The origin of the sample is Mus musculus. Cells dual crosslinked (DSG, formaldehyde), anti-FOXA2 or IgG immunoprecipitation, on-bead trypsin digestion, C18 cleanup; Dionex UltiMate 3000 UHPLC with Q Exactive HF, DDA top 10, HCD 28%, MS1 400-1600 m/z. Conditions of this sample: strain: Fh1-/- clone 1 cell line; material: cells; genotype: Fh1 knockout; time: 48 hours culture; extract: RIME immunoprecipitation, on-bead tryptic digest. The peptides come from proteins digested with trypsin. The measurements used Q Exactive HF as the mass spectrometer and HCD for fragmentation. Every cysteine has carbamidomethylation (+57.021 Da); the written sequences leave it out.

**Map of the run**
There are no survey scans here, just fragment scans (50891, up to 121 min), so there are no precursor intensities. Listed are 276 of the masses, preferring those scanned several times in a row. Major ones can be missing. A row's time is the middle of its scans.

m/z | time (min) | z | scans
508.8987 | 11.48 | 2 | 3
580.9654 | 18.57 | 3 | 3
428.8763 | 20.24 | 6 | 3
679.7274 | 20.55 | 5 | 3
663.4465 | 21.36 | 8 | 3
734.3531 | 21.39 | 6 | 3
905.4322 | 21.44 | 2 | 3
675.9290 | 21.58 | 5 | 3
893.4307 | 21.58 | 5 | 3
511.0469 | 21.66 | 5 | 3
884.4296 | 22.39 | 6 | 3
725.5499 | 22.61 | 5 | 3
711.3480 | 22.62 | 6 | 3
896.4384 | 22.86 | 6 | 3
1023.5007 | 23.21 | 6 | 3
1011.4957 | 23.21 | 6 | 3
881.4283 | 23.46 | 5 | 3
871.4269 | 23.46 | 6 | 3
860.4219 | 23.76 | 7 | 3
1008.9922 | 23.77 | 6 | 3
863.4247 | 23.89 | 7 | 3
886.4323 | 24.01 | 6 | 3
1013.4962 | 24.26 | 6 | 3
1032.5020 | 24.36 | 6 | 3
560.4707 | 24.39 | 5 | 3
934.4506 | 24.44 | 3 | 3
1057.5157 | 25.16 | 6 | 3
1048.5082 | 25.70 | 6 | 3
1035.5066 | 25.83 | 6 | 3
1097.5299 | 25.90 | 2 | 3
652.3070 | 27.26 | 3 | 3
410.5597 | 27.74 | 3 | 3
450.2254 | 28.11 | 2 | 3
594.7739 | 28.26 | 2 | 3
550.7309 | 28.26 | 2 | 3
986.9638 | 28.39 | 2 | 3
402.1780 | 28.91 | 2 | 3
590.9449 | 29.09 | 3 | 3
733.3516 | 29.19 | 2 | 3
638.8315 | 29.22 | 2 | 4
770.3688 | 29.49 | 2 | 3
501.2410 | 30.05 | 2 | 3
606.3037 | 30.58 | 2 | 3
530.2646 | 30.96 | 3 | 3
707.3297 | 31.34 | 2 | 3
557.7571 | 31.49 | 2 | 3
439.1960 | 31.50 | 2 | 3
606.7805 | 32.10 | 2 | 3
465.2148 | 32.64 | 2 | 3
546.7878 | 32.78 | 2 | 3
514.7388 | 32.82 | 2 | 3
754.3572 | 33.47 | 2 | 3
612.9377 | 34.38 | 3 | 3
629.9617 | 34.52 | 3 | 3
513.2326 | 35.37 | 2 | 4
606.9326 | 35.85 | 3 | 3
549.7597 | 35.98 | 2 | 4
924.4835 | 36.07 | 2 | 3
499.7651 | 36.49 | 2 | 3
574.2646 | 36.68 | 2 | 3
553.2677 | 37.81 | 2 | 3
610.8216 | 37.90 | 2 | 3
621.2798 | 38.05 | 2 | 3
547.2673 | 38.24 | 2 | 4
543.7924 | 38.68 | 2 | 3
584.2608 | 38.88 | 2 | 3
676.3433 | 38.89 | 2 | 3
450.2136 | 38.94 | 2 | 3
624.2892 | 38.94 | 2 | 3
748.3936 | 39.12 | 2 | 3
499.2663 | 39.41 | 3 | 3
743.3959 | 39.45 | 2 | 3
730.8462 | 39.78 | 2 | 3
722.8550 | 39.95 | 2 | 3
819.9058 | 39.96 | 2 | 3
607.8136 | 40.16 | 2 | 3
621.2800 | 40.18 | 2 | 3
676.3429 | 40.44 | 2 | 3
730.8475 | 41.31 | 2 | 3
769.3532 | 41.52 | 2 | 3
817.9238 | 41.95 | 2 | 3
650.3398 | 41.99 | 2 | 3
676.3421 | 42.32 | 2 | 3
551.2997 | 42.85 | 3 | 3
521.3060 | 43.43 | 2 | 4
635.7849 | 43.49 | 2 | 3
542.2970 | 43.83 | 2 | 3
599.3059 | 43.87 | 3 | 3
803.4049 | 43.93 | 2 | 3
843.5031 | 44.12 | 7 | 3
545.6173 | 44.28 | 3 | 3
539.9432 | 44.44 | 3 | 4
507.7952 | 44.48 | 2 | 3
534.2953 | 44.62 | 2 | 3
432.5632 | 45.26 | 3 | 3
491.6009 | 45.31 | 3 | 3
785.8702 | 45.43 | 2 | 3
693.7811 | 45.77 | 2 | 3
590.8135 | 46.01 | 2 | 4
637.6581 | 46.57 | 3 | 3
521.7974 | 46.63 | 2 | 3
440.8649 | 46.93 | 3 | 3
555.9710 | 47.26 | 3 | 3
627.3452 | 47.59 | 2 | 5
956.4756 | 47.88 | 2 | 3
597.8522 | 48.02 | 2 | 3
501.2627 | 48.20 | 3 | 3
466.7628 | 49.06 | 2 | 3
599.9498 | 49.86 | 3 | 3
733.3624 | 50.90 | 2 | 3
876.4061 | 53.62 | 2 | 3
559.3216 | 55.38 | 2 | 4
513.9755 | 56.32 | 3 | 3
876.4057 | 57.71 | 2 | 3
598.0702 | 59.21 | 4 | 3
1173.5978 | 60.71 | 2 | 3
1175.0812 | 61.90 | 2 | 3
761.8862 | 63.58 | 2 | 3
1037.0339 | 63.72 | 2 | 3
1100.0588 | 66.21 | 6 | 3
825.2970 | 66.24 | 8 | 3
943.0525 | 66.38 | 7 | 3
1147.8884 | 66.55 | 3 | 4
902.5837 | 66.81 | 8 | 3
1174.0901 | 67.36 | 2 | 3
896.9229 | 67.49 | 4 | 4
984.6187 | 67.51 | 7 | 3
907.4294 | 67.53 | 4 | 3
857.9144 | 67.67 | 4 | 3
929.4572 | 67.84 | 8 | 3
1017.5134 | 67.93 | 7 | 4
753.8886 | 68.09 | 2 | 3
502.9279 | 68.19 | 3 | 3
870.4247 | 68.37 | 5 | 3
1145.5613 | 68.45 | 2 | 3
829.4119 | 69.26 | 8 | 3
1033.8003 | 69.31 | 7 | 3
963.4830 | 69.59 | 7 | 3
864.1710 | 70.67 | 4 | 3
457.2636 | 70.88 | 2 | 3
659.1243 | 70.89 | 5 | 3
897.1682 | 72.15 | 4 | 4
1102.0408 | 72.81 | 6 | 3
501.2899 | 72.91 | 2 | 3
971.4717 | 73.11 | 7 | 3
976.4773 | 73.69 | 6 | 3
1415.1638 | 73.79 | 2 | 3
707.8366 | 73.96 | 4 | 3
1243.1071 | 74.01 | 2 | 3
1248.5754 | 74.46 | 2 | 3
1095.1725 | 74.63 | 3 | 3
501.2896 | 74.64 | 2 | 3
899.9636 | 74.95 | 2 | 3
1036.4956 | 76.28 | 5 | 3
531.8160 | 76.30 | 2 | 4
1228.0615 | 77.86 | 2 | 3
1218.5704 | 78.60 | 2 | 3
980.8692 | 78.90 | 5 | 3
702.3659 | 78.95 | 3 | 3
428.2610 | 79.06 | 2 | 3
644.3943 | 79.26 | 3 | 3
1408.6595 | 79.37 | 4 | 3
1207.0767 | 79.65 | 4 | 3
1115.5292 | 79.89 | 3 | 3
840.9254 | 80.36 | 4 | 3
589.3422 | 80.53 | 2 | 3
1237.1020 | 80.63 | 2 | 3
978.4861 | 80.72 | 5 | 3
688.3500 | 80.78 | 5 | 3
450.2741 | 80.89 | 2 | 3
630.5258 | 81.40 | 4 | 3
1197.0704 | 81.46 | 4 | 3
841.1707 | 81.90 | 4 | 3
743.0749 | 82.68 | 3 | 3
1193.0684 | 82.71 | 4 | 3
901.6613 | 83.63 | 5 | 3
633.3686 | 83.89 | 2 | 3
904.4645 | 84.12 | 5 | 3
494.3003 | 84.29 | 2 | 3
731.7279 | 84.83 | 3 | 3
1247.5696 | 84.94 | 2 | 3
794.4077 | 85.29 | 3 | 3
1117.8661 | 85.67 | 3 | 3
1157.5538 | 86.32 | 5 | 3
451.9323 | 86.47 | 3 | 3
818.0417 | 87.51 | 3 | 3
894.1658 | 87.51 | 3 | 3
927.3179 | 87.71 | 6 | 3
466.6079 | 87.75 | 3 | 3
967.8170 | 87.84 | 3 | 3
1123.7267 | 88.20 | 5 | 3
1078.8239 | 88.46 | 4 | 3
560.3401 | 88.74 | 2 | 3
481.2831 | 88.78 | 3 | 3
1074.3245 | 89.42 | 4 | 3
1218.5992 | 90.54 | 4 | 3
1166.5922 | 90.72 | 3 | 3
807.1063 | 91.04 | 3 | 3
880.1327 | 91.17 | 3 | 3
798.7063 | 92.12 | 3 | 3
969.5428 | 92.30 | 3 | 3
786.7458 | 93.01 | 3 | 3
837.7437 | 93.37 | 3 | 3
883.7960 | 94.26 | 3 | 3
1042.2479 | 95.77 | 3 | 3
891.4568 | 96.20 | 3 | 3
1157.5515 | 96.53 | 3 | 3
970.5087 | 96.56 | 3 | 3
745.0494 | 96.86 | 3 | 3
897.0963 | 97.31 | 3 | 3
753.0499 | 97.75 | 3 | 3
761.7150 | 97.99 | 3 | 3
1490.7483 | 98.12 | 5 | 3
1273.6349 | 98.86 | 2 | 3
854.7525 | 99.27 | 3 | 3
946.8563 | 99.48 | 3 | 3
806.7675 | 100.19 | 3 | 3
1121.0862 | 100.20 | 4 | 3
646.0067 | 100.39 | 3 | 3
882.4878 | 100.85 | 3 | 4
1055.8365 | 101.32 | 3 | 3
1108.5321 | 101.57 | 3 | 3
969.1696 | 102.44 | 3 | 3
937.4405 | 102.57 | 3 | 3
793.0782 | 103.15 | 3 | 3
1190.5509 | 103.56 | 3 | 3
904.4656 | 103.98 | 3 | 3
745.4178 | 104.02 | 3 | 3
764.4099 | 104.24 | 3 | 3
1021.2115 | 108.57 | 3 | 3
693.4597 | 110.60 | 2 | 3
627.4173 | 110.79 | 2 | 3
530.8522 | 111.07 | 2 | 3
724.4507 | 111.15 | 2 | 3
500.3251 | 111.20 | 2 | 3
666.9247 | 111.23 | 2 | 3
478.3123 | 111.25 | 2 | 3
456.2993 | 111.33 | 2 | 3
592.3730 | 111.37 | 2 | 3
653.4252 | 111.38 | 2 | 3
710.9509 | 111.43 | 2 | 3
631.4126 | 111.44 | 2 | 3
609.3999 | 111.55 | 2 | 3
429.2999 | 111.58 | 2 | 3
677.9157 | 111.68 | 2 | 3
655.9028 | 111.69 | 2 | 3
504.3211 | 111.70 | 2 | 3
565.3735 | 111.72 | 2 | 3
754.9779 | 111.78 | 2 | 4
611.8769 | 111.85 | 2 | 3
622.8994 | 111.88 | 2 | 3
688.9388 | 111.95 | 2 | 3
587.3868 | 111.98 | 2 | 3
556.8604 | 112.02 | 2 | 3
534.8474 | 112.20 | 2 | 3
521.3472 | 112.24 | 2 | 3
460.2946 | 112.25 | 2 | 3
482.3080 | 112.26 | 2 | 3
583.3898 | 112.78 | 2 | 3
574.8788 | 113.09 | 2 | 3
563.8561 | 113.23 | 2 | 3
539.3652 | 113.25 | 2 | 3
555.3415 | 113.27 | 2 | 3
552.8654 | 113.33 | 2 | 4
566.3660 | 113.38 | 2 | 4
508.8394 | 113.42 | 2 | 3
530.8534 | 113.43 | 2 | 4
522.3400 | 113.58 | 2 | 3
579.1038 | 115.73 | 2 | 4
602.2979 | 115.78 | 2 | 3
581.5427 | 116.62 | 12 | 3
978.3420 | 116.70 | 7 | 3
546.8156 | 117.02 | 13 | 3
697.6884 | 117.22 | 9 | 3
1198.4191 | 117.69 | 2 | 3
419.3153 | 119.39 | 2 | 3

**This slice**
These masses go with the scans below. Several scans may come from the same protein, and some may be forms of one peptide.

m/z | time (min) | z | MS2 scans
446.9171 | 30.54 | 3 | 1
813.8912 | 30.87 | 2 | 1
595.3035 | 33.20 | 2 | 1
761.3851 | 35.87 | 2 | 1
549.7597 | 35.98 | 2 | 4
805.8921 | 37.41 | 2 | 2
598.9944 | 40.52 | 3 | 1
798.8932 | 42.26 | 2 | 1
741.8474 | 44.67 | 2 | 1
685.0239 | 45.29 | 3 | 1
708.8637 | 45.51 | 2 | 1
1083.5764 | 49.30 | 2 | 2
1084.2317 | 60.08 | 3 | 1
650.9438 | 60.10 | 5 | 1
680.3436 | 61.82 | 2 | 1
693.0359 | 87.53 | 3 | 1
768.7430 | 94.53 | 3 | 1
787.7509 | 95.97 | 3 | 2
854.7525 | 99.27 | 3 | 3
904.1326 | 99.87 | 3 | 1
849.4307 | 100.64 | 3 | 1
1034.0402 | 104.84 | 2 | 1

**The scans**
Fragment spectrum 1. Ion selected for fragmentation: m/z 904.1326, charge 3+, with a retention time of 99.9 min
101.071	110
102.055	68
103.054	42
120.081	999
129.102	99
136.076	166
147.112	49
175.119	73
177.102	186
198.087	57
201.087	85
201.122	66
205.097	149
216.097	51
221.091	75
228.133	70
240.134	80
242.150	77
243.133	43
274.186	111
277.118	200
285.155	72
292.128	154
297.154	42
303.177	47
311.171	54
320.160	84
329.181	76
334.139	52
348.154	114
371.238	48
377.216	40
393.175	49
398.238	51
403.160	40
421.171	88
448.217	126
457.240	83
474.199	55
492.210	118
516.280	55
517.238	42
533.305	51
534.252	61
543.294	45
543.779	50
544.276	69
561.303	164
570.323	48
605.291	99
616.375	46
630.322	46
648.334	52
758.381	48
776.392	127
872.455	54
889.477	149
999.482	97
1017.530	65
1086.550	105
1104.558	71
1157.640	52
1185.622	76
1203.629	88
Interpretation: YGVQLSQIQSVISGFEAQLSDVRAD (highly likely)
Peak labels: {"101.07": "imm. Q", "102.06": "imm. E", "120.08": "imm. F", "136.08": "imm. Y", "177.10": "internal-GF-CO", "198.09": "internal-SQ-H2O", "201.09": "internal-EA", "201.12": "internal-LS", "205.10": "internal-GF", "216.10": "internal-SQ", "221.09": "b2", "228.13": "internal-VQ", "242.15": "internal-QL", "277.12": "internal-FE", "285.16": "internal-GVQ", "292.13": "internal-SGF", "311.17": "internal-QLS-H2O", "320.16": "b3", "329.18": "internal-QLS", "334.14": "internal-GFE", "348.15": "internal-FEA", "398.24": "internal-GVQL", "421.17": "internal-SGFE", "448.22": "b4", "457.24": "internal-QLSQ", "533.31": "a5", "543.29": "b5-H2O", "544.28": "b5-NH3", "561.30": "b5", "630.32": "b6-H2O", "648.33": "b6", "758.38": "b7-H2O", "776.39": "b7", "872.46": "b8-NH3", "889.48": "b8", "1017.53": "b9", "1086.55": "b10-H2O", "1104.56": "b10", "1185.62": "b11-H2O", "1203.63": "b11"}

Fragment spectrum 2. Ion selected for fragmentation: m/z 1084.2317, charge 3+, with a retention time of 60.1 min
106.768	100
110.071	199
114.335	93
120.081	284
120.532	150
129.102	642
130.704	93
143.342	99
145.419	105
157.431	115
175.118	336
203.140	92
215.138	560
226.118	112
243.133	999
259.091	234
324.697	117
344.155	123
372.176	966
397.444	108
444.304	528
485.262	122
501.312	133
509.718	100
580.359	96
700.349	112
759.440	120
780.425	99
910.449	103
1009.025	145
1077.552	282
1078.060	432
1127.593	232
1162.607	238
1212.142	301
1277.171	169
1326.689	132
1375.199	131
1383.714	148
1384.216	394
Interpretation: IEELNTQVAVHSEQIQISK[Glutaryl]TEVTDLRR (more likely than not)
Peak labels: {"110.07": "imm. H", "175.12": "y1", "215.14": "a2", "243.13": "b2", "259.09": "internal-EE", "344.16": "internal-NTQ", "372.18": "b3", "444.30": "y3", "485.26": "b4", "700.35": "b6", "759.44": "y6", "780.43": "y12 2+", "910.45": "b16 2+", "1009.03": "y16 2+", "1077.55": "y17 2+", "1078.06": "y17 2+ isotope", "1162.61": "y19 2+", "1212.14": "y20 2+", "1326.69": "y22 2+", "1375.20": "y23-NH3 2+", "1383.71": "y23 2+", "1384.22": "y23 2+ isotope"}

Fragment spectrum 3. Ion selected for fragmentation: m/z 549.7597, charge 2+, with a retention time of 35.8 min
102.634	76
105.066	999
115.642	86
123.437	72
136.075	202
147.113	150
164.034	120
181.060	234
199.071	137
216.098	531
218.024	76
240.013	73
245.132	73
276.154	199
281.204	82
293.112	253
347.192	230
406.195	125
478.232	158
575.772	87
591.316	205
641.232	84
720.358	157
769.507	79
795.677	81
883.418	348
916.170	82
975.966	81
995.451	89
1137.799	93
Interpretation: SQYEIMAEK (almost certain)
Peak labels: {"136.08": "imm. Y", "147.11": "y1", "199.07": "b2-NH3", "216.10": "b2", "245.13": "internal-IM", "276.15": "y2", "293.11": "internal-YE", "347.19": "y3", "406.20": "internal-YEI", "478.23": "y4", "591.32": "y5", "720.36": "y6", "883.42": "y7"}

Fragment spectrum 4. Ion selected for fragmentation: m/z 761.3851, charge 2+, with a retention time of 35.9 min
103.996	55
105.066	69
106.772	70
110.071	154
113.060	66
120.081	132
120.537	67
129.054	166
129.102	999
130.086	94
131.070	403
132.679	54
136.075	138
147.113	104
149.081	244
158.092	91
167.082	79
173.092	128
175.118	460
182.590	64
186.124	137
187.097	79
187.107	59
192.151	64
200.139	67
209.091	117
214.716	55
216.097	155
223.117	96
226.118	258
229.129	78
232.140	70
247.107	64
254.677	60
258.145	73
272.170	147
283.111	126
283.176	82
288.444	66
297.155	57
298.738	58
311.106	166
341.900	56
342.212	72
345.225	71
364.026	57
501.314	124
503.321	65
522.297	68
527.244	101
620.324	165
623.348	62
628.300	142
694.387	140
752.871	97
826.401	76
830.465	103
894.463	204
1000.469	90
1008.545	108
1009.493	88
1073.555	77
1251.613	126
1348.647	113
Interpretation: NRK[Glutaryl]DAEATYLAR (highly likely)
Peak labels: {"136.08": "imm. Y", "158.09": "y1-NH3", "175.12": "y1", "229.13": "y2-NH3", "342.21": "y3-NH3", "522.30": "y4", "623.35": "y5", "628.30": "b4", "694.39": "y6", "752.87": "precursor-NH3 2+", "894.46": "y8", "1000.47": "b8", "1009.49": "y9", "1251.61": "y10"}

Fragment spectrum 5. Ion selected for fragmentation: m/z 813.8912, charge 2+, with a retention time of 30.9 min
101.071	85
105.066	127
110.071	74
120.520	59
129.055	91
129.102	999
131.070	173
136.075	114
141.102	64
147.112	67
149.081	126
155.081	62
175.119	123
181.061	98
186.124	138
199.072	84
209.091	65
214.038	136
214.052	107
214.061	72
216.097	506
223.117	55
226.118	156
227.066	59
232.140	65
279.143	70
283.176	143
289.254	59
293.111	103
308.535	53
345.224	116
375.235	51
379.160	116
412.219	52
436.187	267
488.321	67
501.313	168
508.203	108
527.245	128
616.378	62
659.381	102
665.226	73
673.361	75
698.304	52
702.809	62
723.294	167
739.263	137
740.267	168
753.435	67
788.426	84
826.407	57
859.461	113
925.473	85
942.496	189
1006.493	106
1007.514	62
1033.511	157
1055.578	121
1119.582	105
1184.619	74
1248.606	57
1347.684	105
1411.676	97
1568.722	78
Compared with scan 3, the neutral mass is about 528.26 Da heavier. Recurring here: that scan's b2 and y1. Moved by the same mass: scan 3's y4 to 1006.49 (y7 here), y5 to 1119.58 (y8 here), y7 to 1411.68 (y10 here).
Interpretation: SQYEIM[Oxidation]AEK[Glutaryl]NRK (highly likely)
Peak labels: {"101.07": "imm. Q", "129.10": "y1-H2O", "136.08": "imm. Y", "147.11": "y1", "199.07": "b2-NH3", "216.10": "b2", "379.16": "b3", "508.20": "b4", "659.38": "y4", "788.43": "y5", "859.46": "y6", "942.50": "y7-CH4SO", "1006.49": "y7", "1055.58": "y8-CH4SO", "1119.58": "y8", "1184.62": "y9-CH4SO", "1347.68": "y10-CH4SO", "1411.68": "y10"}

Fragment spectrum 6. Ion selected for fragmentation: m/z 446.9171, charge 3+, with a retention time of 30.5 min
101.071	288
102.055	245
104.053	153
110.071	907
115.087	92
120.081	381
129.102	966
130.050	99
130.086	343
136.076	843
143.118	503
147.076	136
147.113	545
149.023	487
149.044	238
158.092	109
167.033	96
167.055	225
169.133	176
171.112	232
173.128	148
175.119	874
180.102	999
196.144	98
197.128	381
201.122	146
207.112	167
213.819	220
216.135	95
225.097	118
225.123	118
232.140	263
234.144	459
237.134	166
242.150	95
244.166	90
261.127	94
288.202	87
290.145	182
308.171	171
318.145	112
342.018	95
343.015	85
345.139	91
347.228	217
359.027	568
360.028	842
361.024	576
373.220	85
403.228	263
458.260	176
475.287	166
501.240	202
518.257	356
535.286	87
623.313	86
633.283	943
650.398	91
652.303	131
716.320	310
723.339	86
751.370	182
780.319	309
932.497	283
Interpretation: VAVHSEQIQISK (almost certain)
Peak labels: {"101.07": "imm. Q", "102.06": "imm. E", "110.07": "imm. H", "129.10": "y1-H2O", "130.09": "y1-NH3", "143.12": "a2", "147.11": "y1", "171.11": "b2", "216.14": "y2-H2O", "234.14": "y2", "308.17": "internal-AVH", "345.14": "internal-SEQ", "347.23": "y3", "458.26": "y4-NH3", "475.29": "y4", "535.29": "y9 2+", "623.31": "b6", "751.37": "b7", "932.50": "y8"}

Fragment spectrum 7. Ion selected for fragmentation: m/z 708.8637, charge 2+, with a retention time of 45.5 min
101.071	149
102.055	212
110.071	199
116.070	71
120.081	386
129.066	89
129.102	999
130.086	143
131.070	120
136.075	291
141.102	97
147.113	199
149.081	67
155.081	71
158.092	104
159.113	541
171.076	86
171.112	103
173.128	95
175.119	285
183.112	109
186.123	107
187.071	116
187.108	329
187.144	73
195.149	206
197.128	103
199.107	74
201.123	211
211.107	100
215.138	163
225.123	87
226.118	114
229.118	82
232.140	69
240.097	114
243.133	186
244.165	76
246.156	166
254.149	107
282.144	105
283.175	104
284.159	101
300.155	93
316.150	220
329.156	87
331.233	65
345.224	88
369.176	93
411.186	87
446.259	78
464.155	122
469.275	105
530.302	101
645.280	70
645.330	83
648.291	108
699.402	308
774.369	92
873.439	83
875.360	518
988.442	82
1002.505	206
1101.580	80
Interpretation: SVEVDSTPGVDLAK (almost certain)
Peak labels: {"102.06": "imm. E", "129.10": "y1-H2O", "130.09": "y1-NH3", "147.11": "y1", "159.11": "a2", "187.11": "b2", "201.12": "y2-NH3", "254.15": "internal-PGV", "300.16": "internal-DLA", "316.15": "b3", "331.23": "y3", "369.18": "internal-PGVD", "446.26": "y4", "699.40": "y7", "1002.51": "y10", "1101.58": "y11"}

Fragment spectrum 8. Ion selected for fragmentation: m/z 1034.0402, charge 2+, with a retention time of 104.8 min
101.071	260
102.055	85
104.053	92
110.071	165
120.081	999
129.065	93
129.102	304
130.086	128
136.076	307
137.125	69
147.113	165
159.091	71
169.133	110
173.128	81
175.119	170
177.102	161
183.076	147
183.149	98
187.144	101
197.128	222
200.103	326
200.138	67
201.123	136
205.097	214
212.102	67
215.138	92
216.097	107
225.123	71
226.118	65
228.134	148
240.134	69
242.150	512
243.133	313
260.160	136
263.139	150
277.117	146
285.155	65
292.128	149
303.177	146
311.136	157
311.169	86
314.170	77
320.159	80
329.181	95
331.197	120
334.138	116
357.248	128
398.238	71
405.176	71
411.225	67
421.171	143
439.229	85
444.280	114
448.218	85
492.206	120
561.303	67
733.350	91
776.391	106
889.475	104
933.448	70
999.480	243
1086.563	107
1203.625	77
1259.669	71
Against scan 1, this peptide measures about 643.31 Da lighter. The peaks in common include scan 1's b3, b4, b5, b7, b8 and b11.
Interpretation: YGVQLSQIQSVISGFEAQL (highly likely)
Peak labels: {"101.07": "imm. Q", "102.06": "imm. E", "120.08": "imm. F", "136.08": "imm. Y", "242.15": "y2-H2O", "243.13": "y2-NH3", "260.16": "y2", "285.16": "internal-GVQ", "292.13": "internal-SGF", "311.17": "internal-QLS-H2O", "314.17": "y3-NH3", "320.16": "b3", "329.18": "internal-QLS", "331.20": "y3", "334.14": "internal-GFE", "398.24": "internal-GVQL", "405.18": "internal-GFEA", "421.17": "internal-SGFE", "448.22": "b4", "561.30": "b5", "733.35": "y7-H2O", "776.39": "b7", "889.48": "b8", "1086.56": "b10-H2O", "1203.63": "b11"}

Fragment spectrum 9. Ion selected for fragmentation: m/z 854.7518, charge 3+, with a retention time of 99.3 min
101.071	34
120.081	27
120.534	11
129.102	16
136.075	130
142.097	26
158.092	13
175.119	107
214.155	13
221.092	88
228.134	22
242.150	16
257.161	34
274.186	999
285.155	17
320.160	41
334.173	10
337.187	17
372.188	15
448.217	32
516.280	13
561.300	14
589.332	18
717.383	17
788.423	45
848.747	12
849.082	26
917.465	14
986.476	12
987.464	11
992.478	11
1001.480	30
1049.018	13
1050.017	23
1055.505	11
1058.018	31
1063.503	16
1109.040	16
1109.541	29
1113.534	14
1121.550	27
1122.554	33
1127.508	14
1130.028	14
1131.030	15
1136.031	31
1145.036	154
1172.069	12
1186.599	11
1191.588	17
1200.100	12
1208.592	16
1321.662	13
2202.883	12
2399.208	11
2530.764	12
Interpretation: unassigned

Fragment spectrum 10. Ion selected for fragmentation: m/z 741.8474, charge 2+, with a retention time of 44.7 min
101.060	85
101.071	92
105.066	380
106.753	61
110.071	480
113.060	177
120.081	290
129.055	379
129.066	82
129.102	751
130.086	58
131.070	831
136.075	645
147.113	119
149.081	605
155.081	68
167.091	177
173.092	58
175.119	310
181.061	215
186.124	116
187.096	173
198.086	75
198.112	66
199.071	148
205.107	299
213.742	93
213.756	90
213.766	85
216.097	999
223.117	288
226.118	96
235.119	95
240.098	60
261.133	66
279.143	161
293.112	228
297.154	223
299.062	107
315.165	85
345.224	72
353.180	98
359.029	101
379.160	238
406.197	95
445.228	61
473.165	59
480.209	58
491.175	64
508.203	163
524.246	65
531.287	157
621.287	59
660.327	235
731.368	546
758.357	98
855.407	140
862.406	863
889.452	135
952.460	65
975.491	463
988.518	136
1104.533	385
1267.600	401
Relative to scan 5, this peptide measures about 144.09 Da lighter. Shared peaks include scan 5's b2, b3 and b4. Moved by the same mass: scan 5's y7 to 862.41 (y6 here), y8 to 975.49 (y7 here), y10 to 1267.60 (y9 here).
Interpretation: SQYEIMAEK[Glutaryl]NR (highly likely)
Peak labels: {"101.07": "imm. Q", "136.08": "imm. Y", "175.12": "y1", "198.09": "b2-H2O", "199.07": "b2-NH3", "216.10": "b2", "293.11": "internal-YE", "379.16": "b3", "406.20": "internal-YEI", "480.21": "a4", "491.18": "b4-NH3", "508.20": "b4", "531.29": "y3", "621.29": "b5", "660.33": "y4", "731.37": "y5", "862.41": "y6", "975.49": "y7", "1104.53": "y8", "1267.60": "y9"}

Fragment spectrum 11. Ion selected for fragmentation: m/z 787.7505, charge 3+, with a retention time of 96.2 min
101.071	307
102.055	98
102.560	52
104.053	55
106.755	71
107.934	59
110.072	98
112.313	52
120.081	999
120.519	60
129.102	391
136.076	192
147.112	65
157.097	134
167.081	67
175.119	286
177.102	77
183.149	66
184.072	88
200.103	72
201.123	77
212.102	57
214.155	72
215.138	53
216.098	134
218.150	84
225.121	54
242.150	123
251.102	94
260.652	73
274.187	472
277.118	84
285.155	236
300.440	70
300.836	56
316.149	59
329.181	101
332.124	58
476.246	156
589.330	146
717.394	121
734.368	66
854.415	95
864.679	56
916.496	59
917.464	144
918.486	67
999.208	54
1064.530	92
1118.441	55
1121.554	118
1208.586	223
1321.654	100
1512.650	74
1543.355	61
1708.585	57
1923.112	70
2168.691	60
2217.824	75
Interpretation: GVQLSQIQSVISGFEAQLSDVR (almost certain)
Peak labels: {"101.07": "imm. Q", "102.06": "imm. E", "120.08": "imm. F", "129.10": "a2", "157.10": "b2", "175.12": "y1", "200.10": "internal-AQ", "201.12": "internal-LS", "214.16": "internal-QL-CO", "216.10": "internal-SQ", "242.15": "internal-QL", "274.19": "y2", "277.12": "internal-FE", "285.16": "b3", "316.15": "internal-LSD", "329.18": "internal-QLS", "476.25": "y4", "589.33": "y5", "717.39": "y6", "917.46": "y8", "1064.53": "y9", "1121.55": "y10", "1208.59": "y11", "1321.65": "y12"}

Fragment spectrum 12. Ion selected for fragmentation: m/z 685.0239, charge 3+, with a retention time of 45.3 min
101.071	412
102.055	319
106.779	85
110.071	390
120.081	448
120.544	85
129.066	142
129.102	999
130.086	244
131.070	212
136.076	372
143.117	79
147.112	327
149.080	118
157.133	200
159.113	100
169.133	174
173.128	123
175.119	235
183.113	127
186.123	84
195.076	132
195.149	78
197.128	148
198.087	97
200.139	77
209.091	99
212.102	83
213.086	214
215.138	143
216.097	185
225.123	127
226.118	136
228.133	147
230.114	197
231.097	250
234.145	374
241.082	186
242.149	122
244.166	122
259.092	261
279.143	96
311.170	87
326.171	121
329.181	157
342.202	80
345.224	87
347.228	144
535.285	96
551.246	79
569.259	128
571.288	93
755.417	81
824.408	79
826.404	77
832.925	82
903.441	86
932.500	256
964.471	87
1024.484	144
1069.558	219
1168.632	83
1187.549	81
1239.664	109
Against scan 6, this peptide measures about 714.32 Da heavier. Shared peaks include scan 6's y1, y2, y3, y8 and y9 2+.
Interpretation: EELNTQVAVHSEQIQISK (highly likely)
Peak labels: {"101.07": "imm. Q", "102.06": "a1", "110.07": "imm. H", "129.10": "y1-H2O", "130.09": "y1-NH3", "147.11": "y1", "231.10": "a2", "234.15": "y2", "241.08": "b2-H2O", "259.09": "b2", "311.17": "internal-LNT-H2O", "329.18": "internal-LNT", "347.23": "y3", "535.29": "y9 2+", "569.26": "b5-H2O", "832.93": "y15-NH3 2+", "932.50": "y8", "1069.56": "y9", "1168.63": "y10", "1239.66": "y11"}

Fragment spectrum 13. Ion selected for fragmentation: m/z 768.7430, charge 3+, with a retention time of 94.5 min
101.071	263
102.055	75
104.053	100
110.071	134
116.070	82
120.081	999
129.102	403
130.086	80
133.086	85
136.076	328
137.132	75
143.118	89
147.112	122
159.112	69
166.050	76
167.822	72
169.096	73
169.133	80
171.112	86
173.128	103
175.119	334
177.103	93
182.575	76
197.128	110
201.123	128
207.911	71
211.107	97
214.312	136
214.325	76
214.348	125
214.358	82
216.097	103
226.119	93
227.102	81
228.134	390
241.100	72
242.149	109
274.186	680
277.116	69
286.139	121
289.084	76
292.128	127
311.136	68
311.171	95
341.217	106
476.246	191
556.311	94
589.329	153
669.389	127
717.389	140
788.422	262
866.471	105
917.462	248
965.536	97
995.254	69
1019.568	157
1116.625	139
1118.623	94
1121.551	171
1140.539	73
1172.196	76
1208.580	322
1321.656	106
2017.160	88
Relative to scan 11, the neutral mass is about 57.02 Da lighter. Shared peaks include that scan's y2, y4, y5, y6, y8, y10, y11 and y12. Moved by the same mass: that scan's b3 to 228.13 (b2 here).
Interpretation: VQLSQIQSVISGFEAQLSDVR (almost certain)
Peak labels: {"101.07": "imm. Q", "102.06": "imm. E", "120.08": "imm. F", "173.13": "internal-LS-CO", "175.12": "y1", "201.12": "internal-LS", "211.11": "b2-NH3", "216.10": "internal-SQ", "228.13": "b2", "242.15": "internal-QL", "274.19": "y2", "277.12": "internal-FE", "292.13": "internal-SGF", "341.22": "b3", "476.25": "y4", "556.31": "b5", "589.33": "y5", "669.39": "b6", "717.39": "y6", "788.42": "y7", "866.47": "b8-H2O", "917.46": "y8", "965.54": "b9-H2O", "1121.55": "y10", "1208.58": "y11", "1321.66": "y12"}

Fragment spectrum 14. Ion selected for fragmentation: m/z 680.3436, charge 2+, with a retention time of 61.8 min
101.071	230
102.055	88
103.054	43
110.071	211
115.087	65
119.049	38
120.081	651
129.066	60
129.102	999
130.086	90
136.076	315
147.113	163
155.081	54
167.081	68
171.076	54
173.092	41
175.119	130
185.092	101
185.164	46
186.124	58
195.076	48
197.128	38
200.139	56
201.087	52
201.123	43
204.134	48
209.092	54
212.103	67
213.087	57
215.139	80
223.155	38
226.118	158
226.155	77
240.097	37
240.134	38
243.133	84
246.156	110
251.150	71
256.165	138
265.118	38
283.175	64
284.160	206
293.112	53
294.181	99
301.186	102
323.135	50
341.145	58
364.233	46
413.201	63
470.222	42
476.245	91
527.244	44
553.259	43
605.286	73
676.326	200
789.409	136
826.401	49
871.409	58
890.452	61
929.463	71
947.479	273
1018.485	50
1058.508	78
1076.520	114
Interpretation: [Formyl]-AALEGTLAETEAR (highly likely)
Peak labels: {"102.06": "imm. E", "171.08": "b2", "175.12": "y1", "246.16": "y2", "256.17": "a3", "284.16": "b3", "413.20": "b4", "470.22": "b5", "476.25": "y4", "553.26": "b6-H2O", "605.29": "y5", "676.33": "y6", "789.41": "y7", "890.45": "y8", "929.46": "y9-H2O", "947.48": "y9", "1058.51": "y10-H2O", "1076.52": "y10"}

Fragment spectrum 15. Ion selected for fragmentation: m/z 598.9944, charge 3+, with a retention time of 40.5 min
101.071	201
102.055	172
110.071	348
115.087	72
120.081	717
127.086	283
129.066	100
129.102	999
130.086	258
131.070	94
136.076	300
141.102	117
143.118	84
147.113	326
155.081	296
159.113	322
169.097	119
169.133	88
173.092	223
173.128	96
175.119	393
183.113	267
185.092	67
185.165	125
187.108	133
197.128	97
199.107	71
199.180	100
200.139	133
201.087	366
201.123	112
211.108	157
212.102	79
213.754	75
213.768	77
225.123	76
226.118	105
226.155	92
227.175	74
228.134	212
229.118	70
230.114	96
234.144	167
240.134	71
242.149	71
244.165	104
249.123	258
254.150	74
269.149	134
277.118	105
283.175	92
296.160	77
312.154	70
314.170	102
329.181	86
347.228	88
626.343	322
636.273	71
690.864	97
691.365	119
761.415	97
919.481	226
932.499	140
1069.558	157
Against scan 12, the neutral mass is about 258.09 Da lighter. Recurring here: that scan's y1, y2, y3, y8 and y9.
Interpretation: LNTQVAVHSEQIQISK (highly likely)
Peak labels: {"101.07": "imm. Q", "102.06": "imm. E", "110.07": "imm. H", "129.10": "y1-H2O", "130.09": "y1-NH3", "147.11": "y1", "200.14": "a2", "211.11": "b2-NH3", "228.13": "b2", "234.14": "y2", "312.15": "b3-NH3", "329.18": "b3", "347.23": "y3", "932.50": "y8", "1069.56": "y9"}

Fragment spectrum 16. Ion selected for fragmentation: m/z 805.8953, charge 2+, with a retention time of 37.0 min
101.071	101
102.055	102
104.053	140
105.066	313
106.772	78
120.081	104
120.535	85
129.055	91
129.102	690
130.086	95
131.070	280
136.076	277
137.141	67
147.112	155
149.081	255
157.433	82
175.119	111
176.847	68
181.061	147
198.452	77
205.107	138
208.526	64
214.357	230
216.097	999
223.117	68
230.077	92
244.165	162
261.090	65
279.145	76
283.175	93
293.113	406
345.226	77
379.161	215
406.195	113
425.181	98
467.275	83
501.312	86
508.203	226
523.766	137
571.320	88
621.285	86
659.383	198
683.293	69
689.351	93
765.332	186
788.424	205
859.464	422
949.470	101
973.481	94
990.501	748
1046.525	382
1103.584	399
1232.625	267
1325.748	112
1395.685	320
Compared with scan 5, the neutral mass is about 15.99 Da lighter. The peaks in common include that scan's b2, b3, b4, y1, y4, y5 and y6. Shifted by that mass: scan 5's y7 to 990.50, y8 to 1103.58, y10 to 1395.69.
Interpretation: SQYEIMAEK[Glutaryl]NRK (highly likely)
Peak labels: {"101.07": "imm. Q", "102.06": "imm. E", "104.05": "imm. M", "129.10": "y1-H2O", "130.09": "y1-NH3", "136.08": "imm. Y", "147.11": "y1", "216.10": "b2", "293.11": "internal-YE", "379.16": "b3", "406.20": "internal-YEI", "508.20": "b4", "621.29": "b5", "659.38": "y4", "788.42": "y5", "859.46": "y6", "973.48": "y7-NH3", "990.50": "y7", "1103.58": "y8", "1232.63": "y9", "1395.69": "y10"}

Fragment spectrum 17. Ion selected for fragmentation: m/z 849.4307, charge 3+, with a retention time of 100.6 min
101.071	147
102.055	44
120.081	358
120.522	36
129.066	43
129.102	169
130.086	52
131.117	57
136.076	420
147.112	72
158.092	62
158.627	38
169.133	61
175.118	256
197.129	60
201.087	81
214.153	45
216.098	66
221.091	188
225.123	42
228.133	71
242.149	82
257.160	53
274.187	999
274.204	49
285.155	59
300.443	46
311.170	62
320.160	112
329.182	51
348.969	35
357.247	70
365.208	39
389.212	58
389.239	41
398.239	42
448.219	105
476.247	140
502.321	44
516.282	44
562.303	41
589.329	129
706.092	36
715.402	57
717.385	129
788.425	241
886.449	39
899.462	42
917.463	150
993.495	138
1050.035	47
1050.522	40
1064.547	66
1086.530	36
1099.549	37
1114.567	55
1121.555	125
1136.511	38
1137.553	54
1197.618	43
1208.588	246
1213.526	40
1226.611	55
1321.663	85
Interpretation: not identified

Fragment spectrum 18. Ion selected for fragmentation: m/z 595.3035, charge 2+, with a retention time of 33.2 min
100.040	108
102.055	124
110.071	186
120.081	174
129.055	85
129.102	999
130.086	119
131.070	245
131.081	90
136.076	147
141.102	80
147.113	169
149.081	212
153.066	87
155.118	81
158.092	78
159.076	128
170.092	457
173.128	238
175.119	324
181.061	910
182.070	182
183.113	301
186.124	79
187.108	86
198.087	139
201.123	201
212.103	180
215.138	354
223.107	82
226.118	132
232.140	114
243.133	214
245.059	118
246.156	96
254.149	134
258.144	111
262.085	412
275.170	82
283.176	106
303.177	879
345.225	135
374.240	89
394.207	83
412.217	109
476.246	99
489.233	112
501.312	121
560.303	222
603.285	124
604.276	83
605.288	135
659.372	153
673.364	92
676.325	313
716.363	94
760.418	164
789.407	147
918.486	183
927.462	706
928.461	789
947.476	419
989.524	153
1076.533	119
Against scan 14, the neutral mass is about 170.08 Da lighter. Shared peaks include that scan's y1, y2, y4, y5, y6, y7 and y9.
Interpretation: LEGTLAETEAR (almost certain)
Peak labels: {"102.06": "imm. E", "158.09": "y1-NH3", "175.12": "y1", "215.14": "a2", "243.13": "b2", "246.16": "y2", "476.25": "y4", "605.29": "y5", "676.33": "y6", "789.41": "y7", "947.48": "y9"}

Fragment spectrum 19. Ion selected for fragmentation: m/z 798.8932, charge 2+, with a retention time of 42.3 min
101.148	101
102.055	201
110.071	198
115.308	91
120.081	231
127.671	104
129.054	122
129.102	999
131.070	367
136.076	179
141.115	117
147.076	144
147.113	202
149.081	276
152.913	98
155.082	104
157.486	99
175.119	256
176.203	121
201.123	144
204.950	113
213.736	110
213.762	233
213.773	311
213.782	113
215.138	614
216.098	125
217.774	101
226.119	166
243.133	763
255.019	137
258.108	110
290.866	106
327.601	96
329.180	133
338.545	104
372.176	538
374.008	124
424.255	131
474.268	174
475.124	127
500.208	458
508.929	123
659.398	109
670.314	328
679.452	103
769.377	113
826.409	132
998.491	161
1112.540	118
Interpretation: IEELNTQVAVHSEQ (almost certain)
Peak labels: {"102.06": "imm. E", "110.07": "imm. H", "147.08": "y1", "215.14": "a2", "243.13": "b2", "258.11": "y2-H2O", "329.18": "internal-LNT", "372.18": "b3", "500.21": "y4", "670.31": "y6", "769.38": "y7", "998.49": "y9", "1112.54": "y10"}

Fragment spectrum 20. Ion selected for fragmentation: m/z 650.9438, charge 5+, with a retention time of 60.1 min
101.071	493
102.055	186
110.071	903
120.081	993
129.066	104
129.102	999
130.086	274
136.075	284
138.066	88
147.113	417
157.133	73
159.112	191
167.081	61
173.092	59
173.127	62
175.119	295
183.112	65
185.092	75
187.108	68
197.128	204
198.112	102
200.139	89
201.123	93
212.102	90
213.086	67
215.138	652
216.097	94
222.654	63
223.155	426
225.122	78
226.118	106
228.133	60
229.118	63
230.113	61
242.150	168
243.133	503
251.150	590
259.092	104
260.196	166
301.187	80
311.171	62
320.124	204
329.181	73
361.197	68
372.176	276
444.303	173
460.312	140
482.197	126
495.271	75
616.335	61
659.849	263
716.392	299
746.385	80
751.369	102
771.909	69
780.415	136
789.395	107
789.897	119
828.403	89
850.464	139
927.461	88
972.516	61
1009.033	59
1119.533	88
Interpretation: IEELNTQVAVHSEQIQISK[Glutaryl]TEVTDLRR (highly likely)
Peak labels: {"101.07": "imm. Q", "102.06": "imm. E", "110.07": "imm. H", "175.12": "y1", "215.14": "a2", "222.65": "y3 2+", "225.12": "b2-H2O", "243.13": "b2", "311.17": "internal-LNT-H2O", "329.18": "internal-LNT", "372.18": "b3", "444.30": "y3", "482.20": "internal-HSEQ", "495.27": "y8 2+", "616.34": "y9 2+", "659.85": "y10 2+", "716.39": "y11 2+", "771.91": "y12-NH3 2+", "780.42": "y12 2+", "789.90": "b14 2+", "828.40": "b7", "972.52": "y8-NH3", "1009.03": "y16 2+"}

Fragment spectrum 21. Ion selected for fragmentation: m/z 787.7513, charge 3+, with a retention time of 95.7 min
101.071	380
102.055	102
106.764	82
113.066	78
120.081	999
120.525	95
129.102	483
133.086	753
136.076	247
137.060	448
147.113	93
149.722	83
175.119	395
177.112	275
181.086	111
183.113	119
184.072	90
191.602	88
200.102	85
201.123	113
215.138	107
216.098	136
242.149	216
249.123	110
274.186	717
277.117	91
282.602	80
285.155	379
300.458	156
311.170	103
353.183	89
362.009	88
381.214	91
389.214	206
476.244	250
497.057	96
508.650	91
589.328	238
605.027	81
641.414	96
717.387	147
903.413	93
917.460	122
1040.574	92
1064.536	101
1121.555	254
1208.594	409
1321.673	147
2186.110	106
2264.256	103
The same precursor as scan 11. The peaks in common include scan 11's y4, y5, y6, y8, y9, y10, y11 and y12.
Interpretation: GVQLSQIQSVISGFEAQLSDVR (almost certain)
Peak labels: {"101.07": "imm. Q", "102.06": "imm. E", "120.08": "imm. F", "129.10": "a2", "175.12": "y1", "183.11": "internal-LS-H2O", "200.10": "internal-AQ", "201.12": "internal-LS", "216.10": "internal-SQ", "242.15": "internal-QL", "249.12": "internal-FE-CO", "274.19": "y2", "277.12": "internal-FE", "285.16": "b3", "381.21": "b4-NH3", "389.21": "y3", "476.24": "y4", "589.33": "y5", "717.39": "y6", "917.46": "y8", "1040.57": "b10", "1064.54": "y9", "1121.56": "y10", "1208.59": "y11", "1321.67": "y12"}

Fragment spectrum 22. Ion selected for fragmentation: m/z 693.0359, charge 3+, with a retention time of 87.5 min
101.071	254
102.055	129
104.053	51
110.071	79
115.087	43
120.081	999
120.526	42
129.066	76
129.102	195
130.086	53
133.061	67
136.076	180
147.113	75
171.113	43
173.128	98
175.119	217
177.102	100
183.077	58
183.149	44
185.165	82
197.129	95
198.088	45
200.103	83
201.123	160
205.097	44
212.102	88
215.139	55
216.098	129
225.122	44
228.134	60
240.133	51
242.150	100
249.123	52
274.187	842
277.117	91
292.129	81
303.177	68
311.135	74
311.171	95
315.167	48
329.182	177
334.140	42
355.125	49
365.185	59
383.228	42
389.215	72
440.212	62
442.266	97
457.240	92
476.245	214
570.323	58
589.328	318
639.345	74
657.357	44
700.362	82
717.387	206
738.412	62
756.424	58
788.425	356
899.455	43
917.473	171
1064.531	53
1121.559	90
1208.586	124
Against scan 13, this peptide measures about 227.12 Da lighter. The peaks in common include that scan's y2, y4, y5, y6, y7, y8, y10 and y11. Moved by the same mass: that scan's b5 to 329.18 (b3 here), b6 to 442.27 (b4 here).
Interpretation: LSQIQSVISGFEAQLSDVR (almost certain)
Peak labels: {"101.07": "imm. Q", "102.06": "imm. E", "120.08": "imm. F", "173.13": "a2", "175.12": "y1", "177.10": "internal-GF-CO", "198.09": "internal-SQ-H2O", "200.10": "internal-AQ", "201.12": "b2", "205.10": "internal-GF", "216.10": "internal-SQ", "242.15": "internal-QI", "249.12": "internal-FE-CO", "274.19": "y2", "277.12": "internal-FE", "292.13": "internal-SGF", "311.17": "b3-H2O", "315.17": "internal-QSV", "329.18": "b3", "334.14": "internal-GFE", "389.22": "y3", "442.27": "b4", "457.24": "internal-SQIQ", "476.25": "y4", "570.32": "b5", "589.33": "y5", "639.35": "b6-H2O", "657.36": "b6", "700.36": "y6-NH3", "717.39": "y6", "738.41": "b7-H2O", "756.42": "b7", "788.43": "y7", "899.46": "y8-H2O", "917.47": "y8", "1064.53": "y9", "1121.56": "y10", "1208.59": "y11"}

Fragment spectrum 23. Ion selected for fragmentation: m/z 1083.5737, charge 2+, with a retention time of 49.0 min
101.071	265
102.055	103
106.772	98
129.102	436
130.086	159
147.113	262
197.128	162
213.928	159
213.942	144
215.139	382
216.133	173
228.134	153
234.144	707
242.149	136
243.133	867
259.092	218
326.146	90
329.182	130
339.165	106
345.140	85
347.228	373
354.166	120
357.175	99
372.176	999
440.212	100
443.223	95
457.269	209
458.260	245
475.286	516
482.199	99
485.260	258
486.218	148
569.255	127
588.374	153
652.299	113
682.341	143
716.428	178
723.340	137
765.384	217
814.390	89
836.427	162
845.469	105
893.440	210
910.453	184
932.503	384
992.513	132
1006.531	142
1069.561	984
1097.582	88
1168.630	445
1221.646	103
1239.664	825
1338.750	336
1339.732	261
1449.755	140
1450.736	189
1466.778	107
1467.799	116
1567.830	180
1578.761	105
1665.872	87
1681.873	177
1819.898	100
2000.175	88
Against scan 12, the neutral mass is about 113.08 Da heavier. Shared peaks include scan 12's y1, y2, y3, y8, y9, y10 and y11. Shifted by that mass: scan 12's b2 to 372.18 (b3 here).
Interpretation: IEELNTQVAVHSEQIQISK (almost certain)
Peak labels: {"101.07": "imm. Q", "102.06": "imm. E", "129.10": "y1-H2O", "130.09": "y1-NH3", "147.11": "y1", "215.14": "a2", "216.13": "y2-H2O", "228.13": "internal-LN", "234.14": "y2", "242.15": "internal-QI", "243.13": "b2", "259.09": "internal-EE", "329.18": "internal-LNT", "339.17": "internal-ELN-H2O", "345.14": "internal-SEQ", "347.23": "y3", "354.17": "b3-H2O", "357.18": "internal-ELN", "372.18": "b3", "443.22": "internal-NTQV", "458.26": "y4-NH3", "475.29": "y4", "482.20": "internal-HSEQ", "485.26": "b4", "486.22": "internal-EELN", "588.37": "y5", "682.34": "b6-H2O", "716.43": "y6", "845.47": "y7", "910.45": "b16 2+", "932.50": "y8", "1069.56": "y9", "1097.58": "b10", "1168.63": "y10", "1221.65": "y11-H2O", "1239.66": "y11", "1449.76": "y13-NH3", "1466.78": "y13", "1567.83": "y14", "1578.76": "b14", "1681.87": "y15", "1819.90": "b16"}

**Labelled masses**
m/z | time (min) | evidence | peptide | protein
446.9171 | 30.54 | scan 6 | VAVHSEQIQISK | Krt19 (or a close relative)
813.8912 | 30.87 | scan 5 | SQYEIM[Oxidation]AEK[Glutaryl]NRK | Krt19 (or a close relative)
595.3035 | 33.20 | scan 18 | LEGTLAETEAR | Krt19 (or a close relative)
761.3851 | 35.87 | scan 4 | NRK[Glutaryl]DAEATYLAR | Krt19 (or a close relative)
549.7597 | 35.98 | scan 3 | SQYEIMAEK | Krt19 (or a close relative)
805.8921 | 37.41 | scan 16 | SQYEIMAEK[Glutaryl]NRK | Krt19 (or a close relative)
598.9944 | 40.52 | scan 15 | LNTQVAVHSEQIQISK | Krt19 (or a close relative)
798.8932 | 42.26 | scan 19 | IEELNTQVAVHSEQ | Krt19 (or a close relative)
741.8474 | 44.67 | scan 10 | SQYEIMAEK[Glutaryl]NR | Krt19 (or a close relative)
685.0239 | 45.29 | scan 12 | EELNTQVAVHSEQIQISK | Krt19 (or a close relative)
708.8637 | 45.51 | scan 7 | SVEVDSTPGVDLAK | Krt19 (or a close relative)
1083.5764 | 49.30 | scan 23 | IEELNTQVAVHSEQIQISK | Krt19 (or a close relative)
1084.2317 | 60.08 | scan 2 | IEELNTQVAVHSEQIQISK[Glutaryl]TEVTDLRR (uncertain) | Krt19 (or a close relative), if the peptide is right
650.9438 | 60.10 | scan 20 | IEELNTQVAVHSEQIQISK[Glutaryl]TEVTDLRR | Krt19 (or a close relative)
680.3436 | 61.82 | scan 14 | [Formyl]-AALEGTLAETEAR | Krt19 (or a close relative)
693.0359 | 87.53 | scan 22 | LSQIQSVISGFEAQLSDVR | Krt19 (or a close relative)
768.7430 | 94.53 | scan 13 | VQLSQIQSVISGFEAQLSDVR | Krt19 (or a close relative)
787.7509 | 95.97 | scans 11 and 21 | GVQLSQIQSVISGFEAQLSDVR | Krt19 (or a close relative)
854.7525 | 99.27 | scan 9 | no label | -
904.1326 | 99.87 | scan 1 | YGVQLSQIQSVISGFEAQLSDVRAD | Krt19 (or a close relative)
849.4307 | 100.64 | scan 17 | no label | -
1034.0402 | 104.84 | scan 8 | YGVQLSQIQSVISGFEAQL | Krt19 (or a close relative)

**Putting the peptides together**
- Scans 1, 3, 4, 5, 6, 7, 8, 10, 11, 12, 13, 14, 15, 16, 18, 19, 20, 21, 22 and 23: 18 peptides of Keratin, type I cytoskeletal 19 (Krt19, P19001). These scans cover residues 237-250, 257-304 and 321-358 of its 403 residues. Scan 2 may belong here too.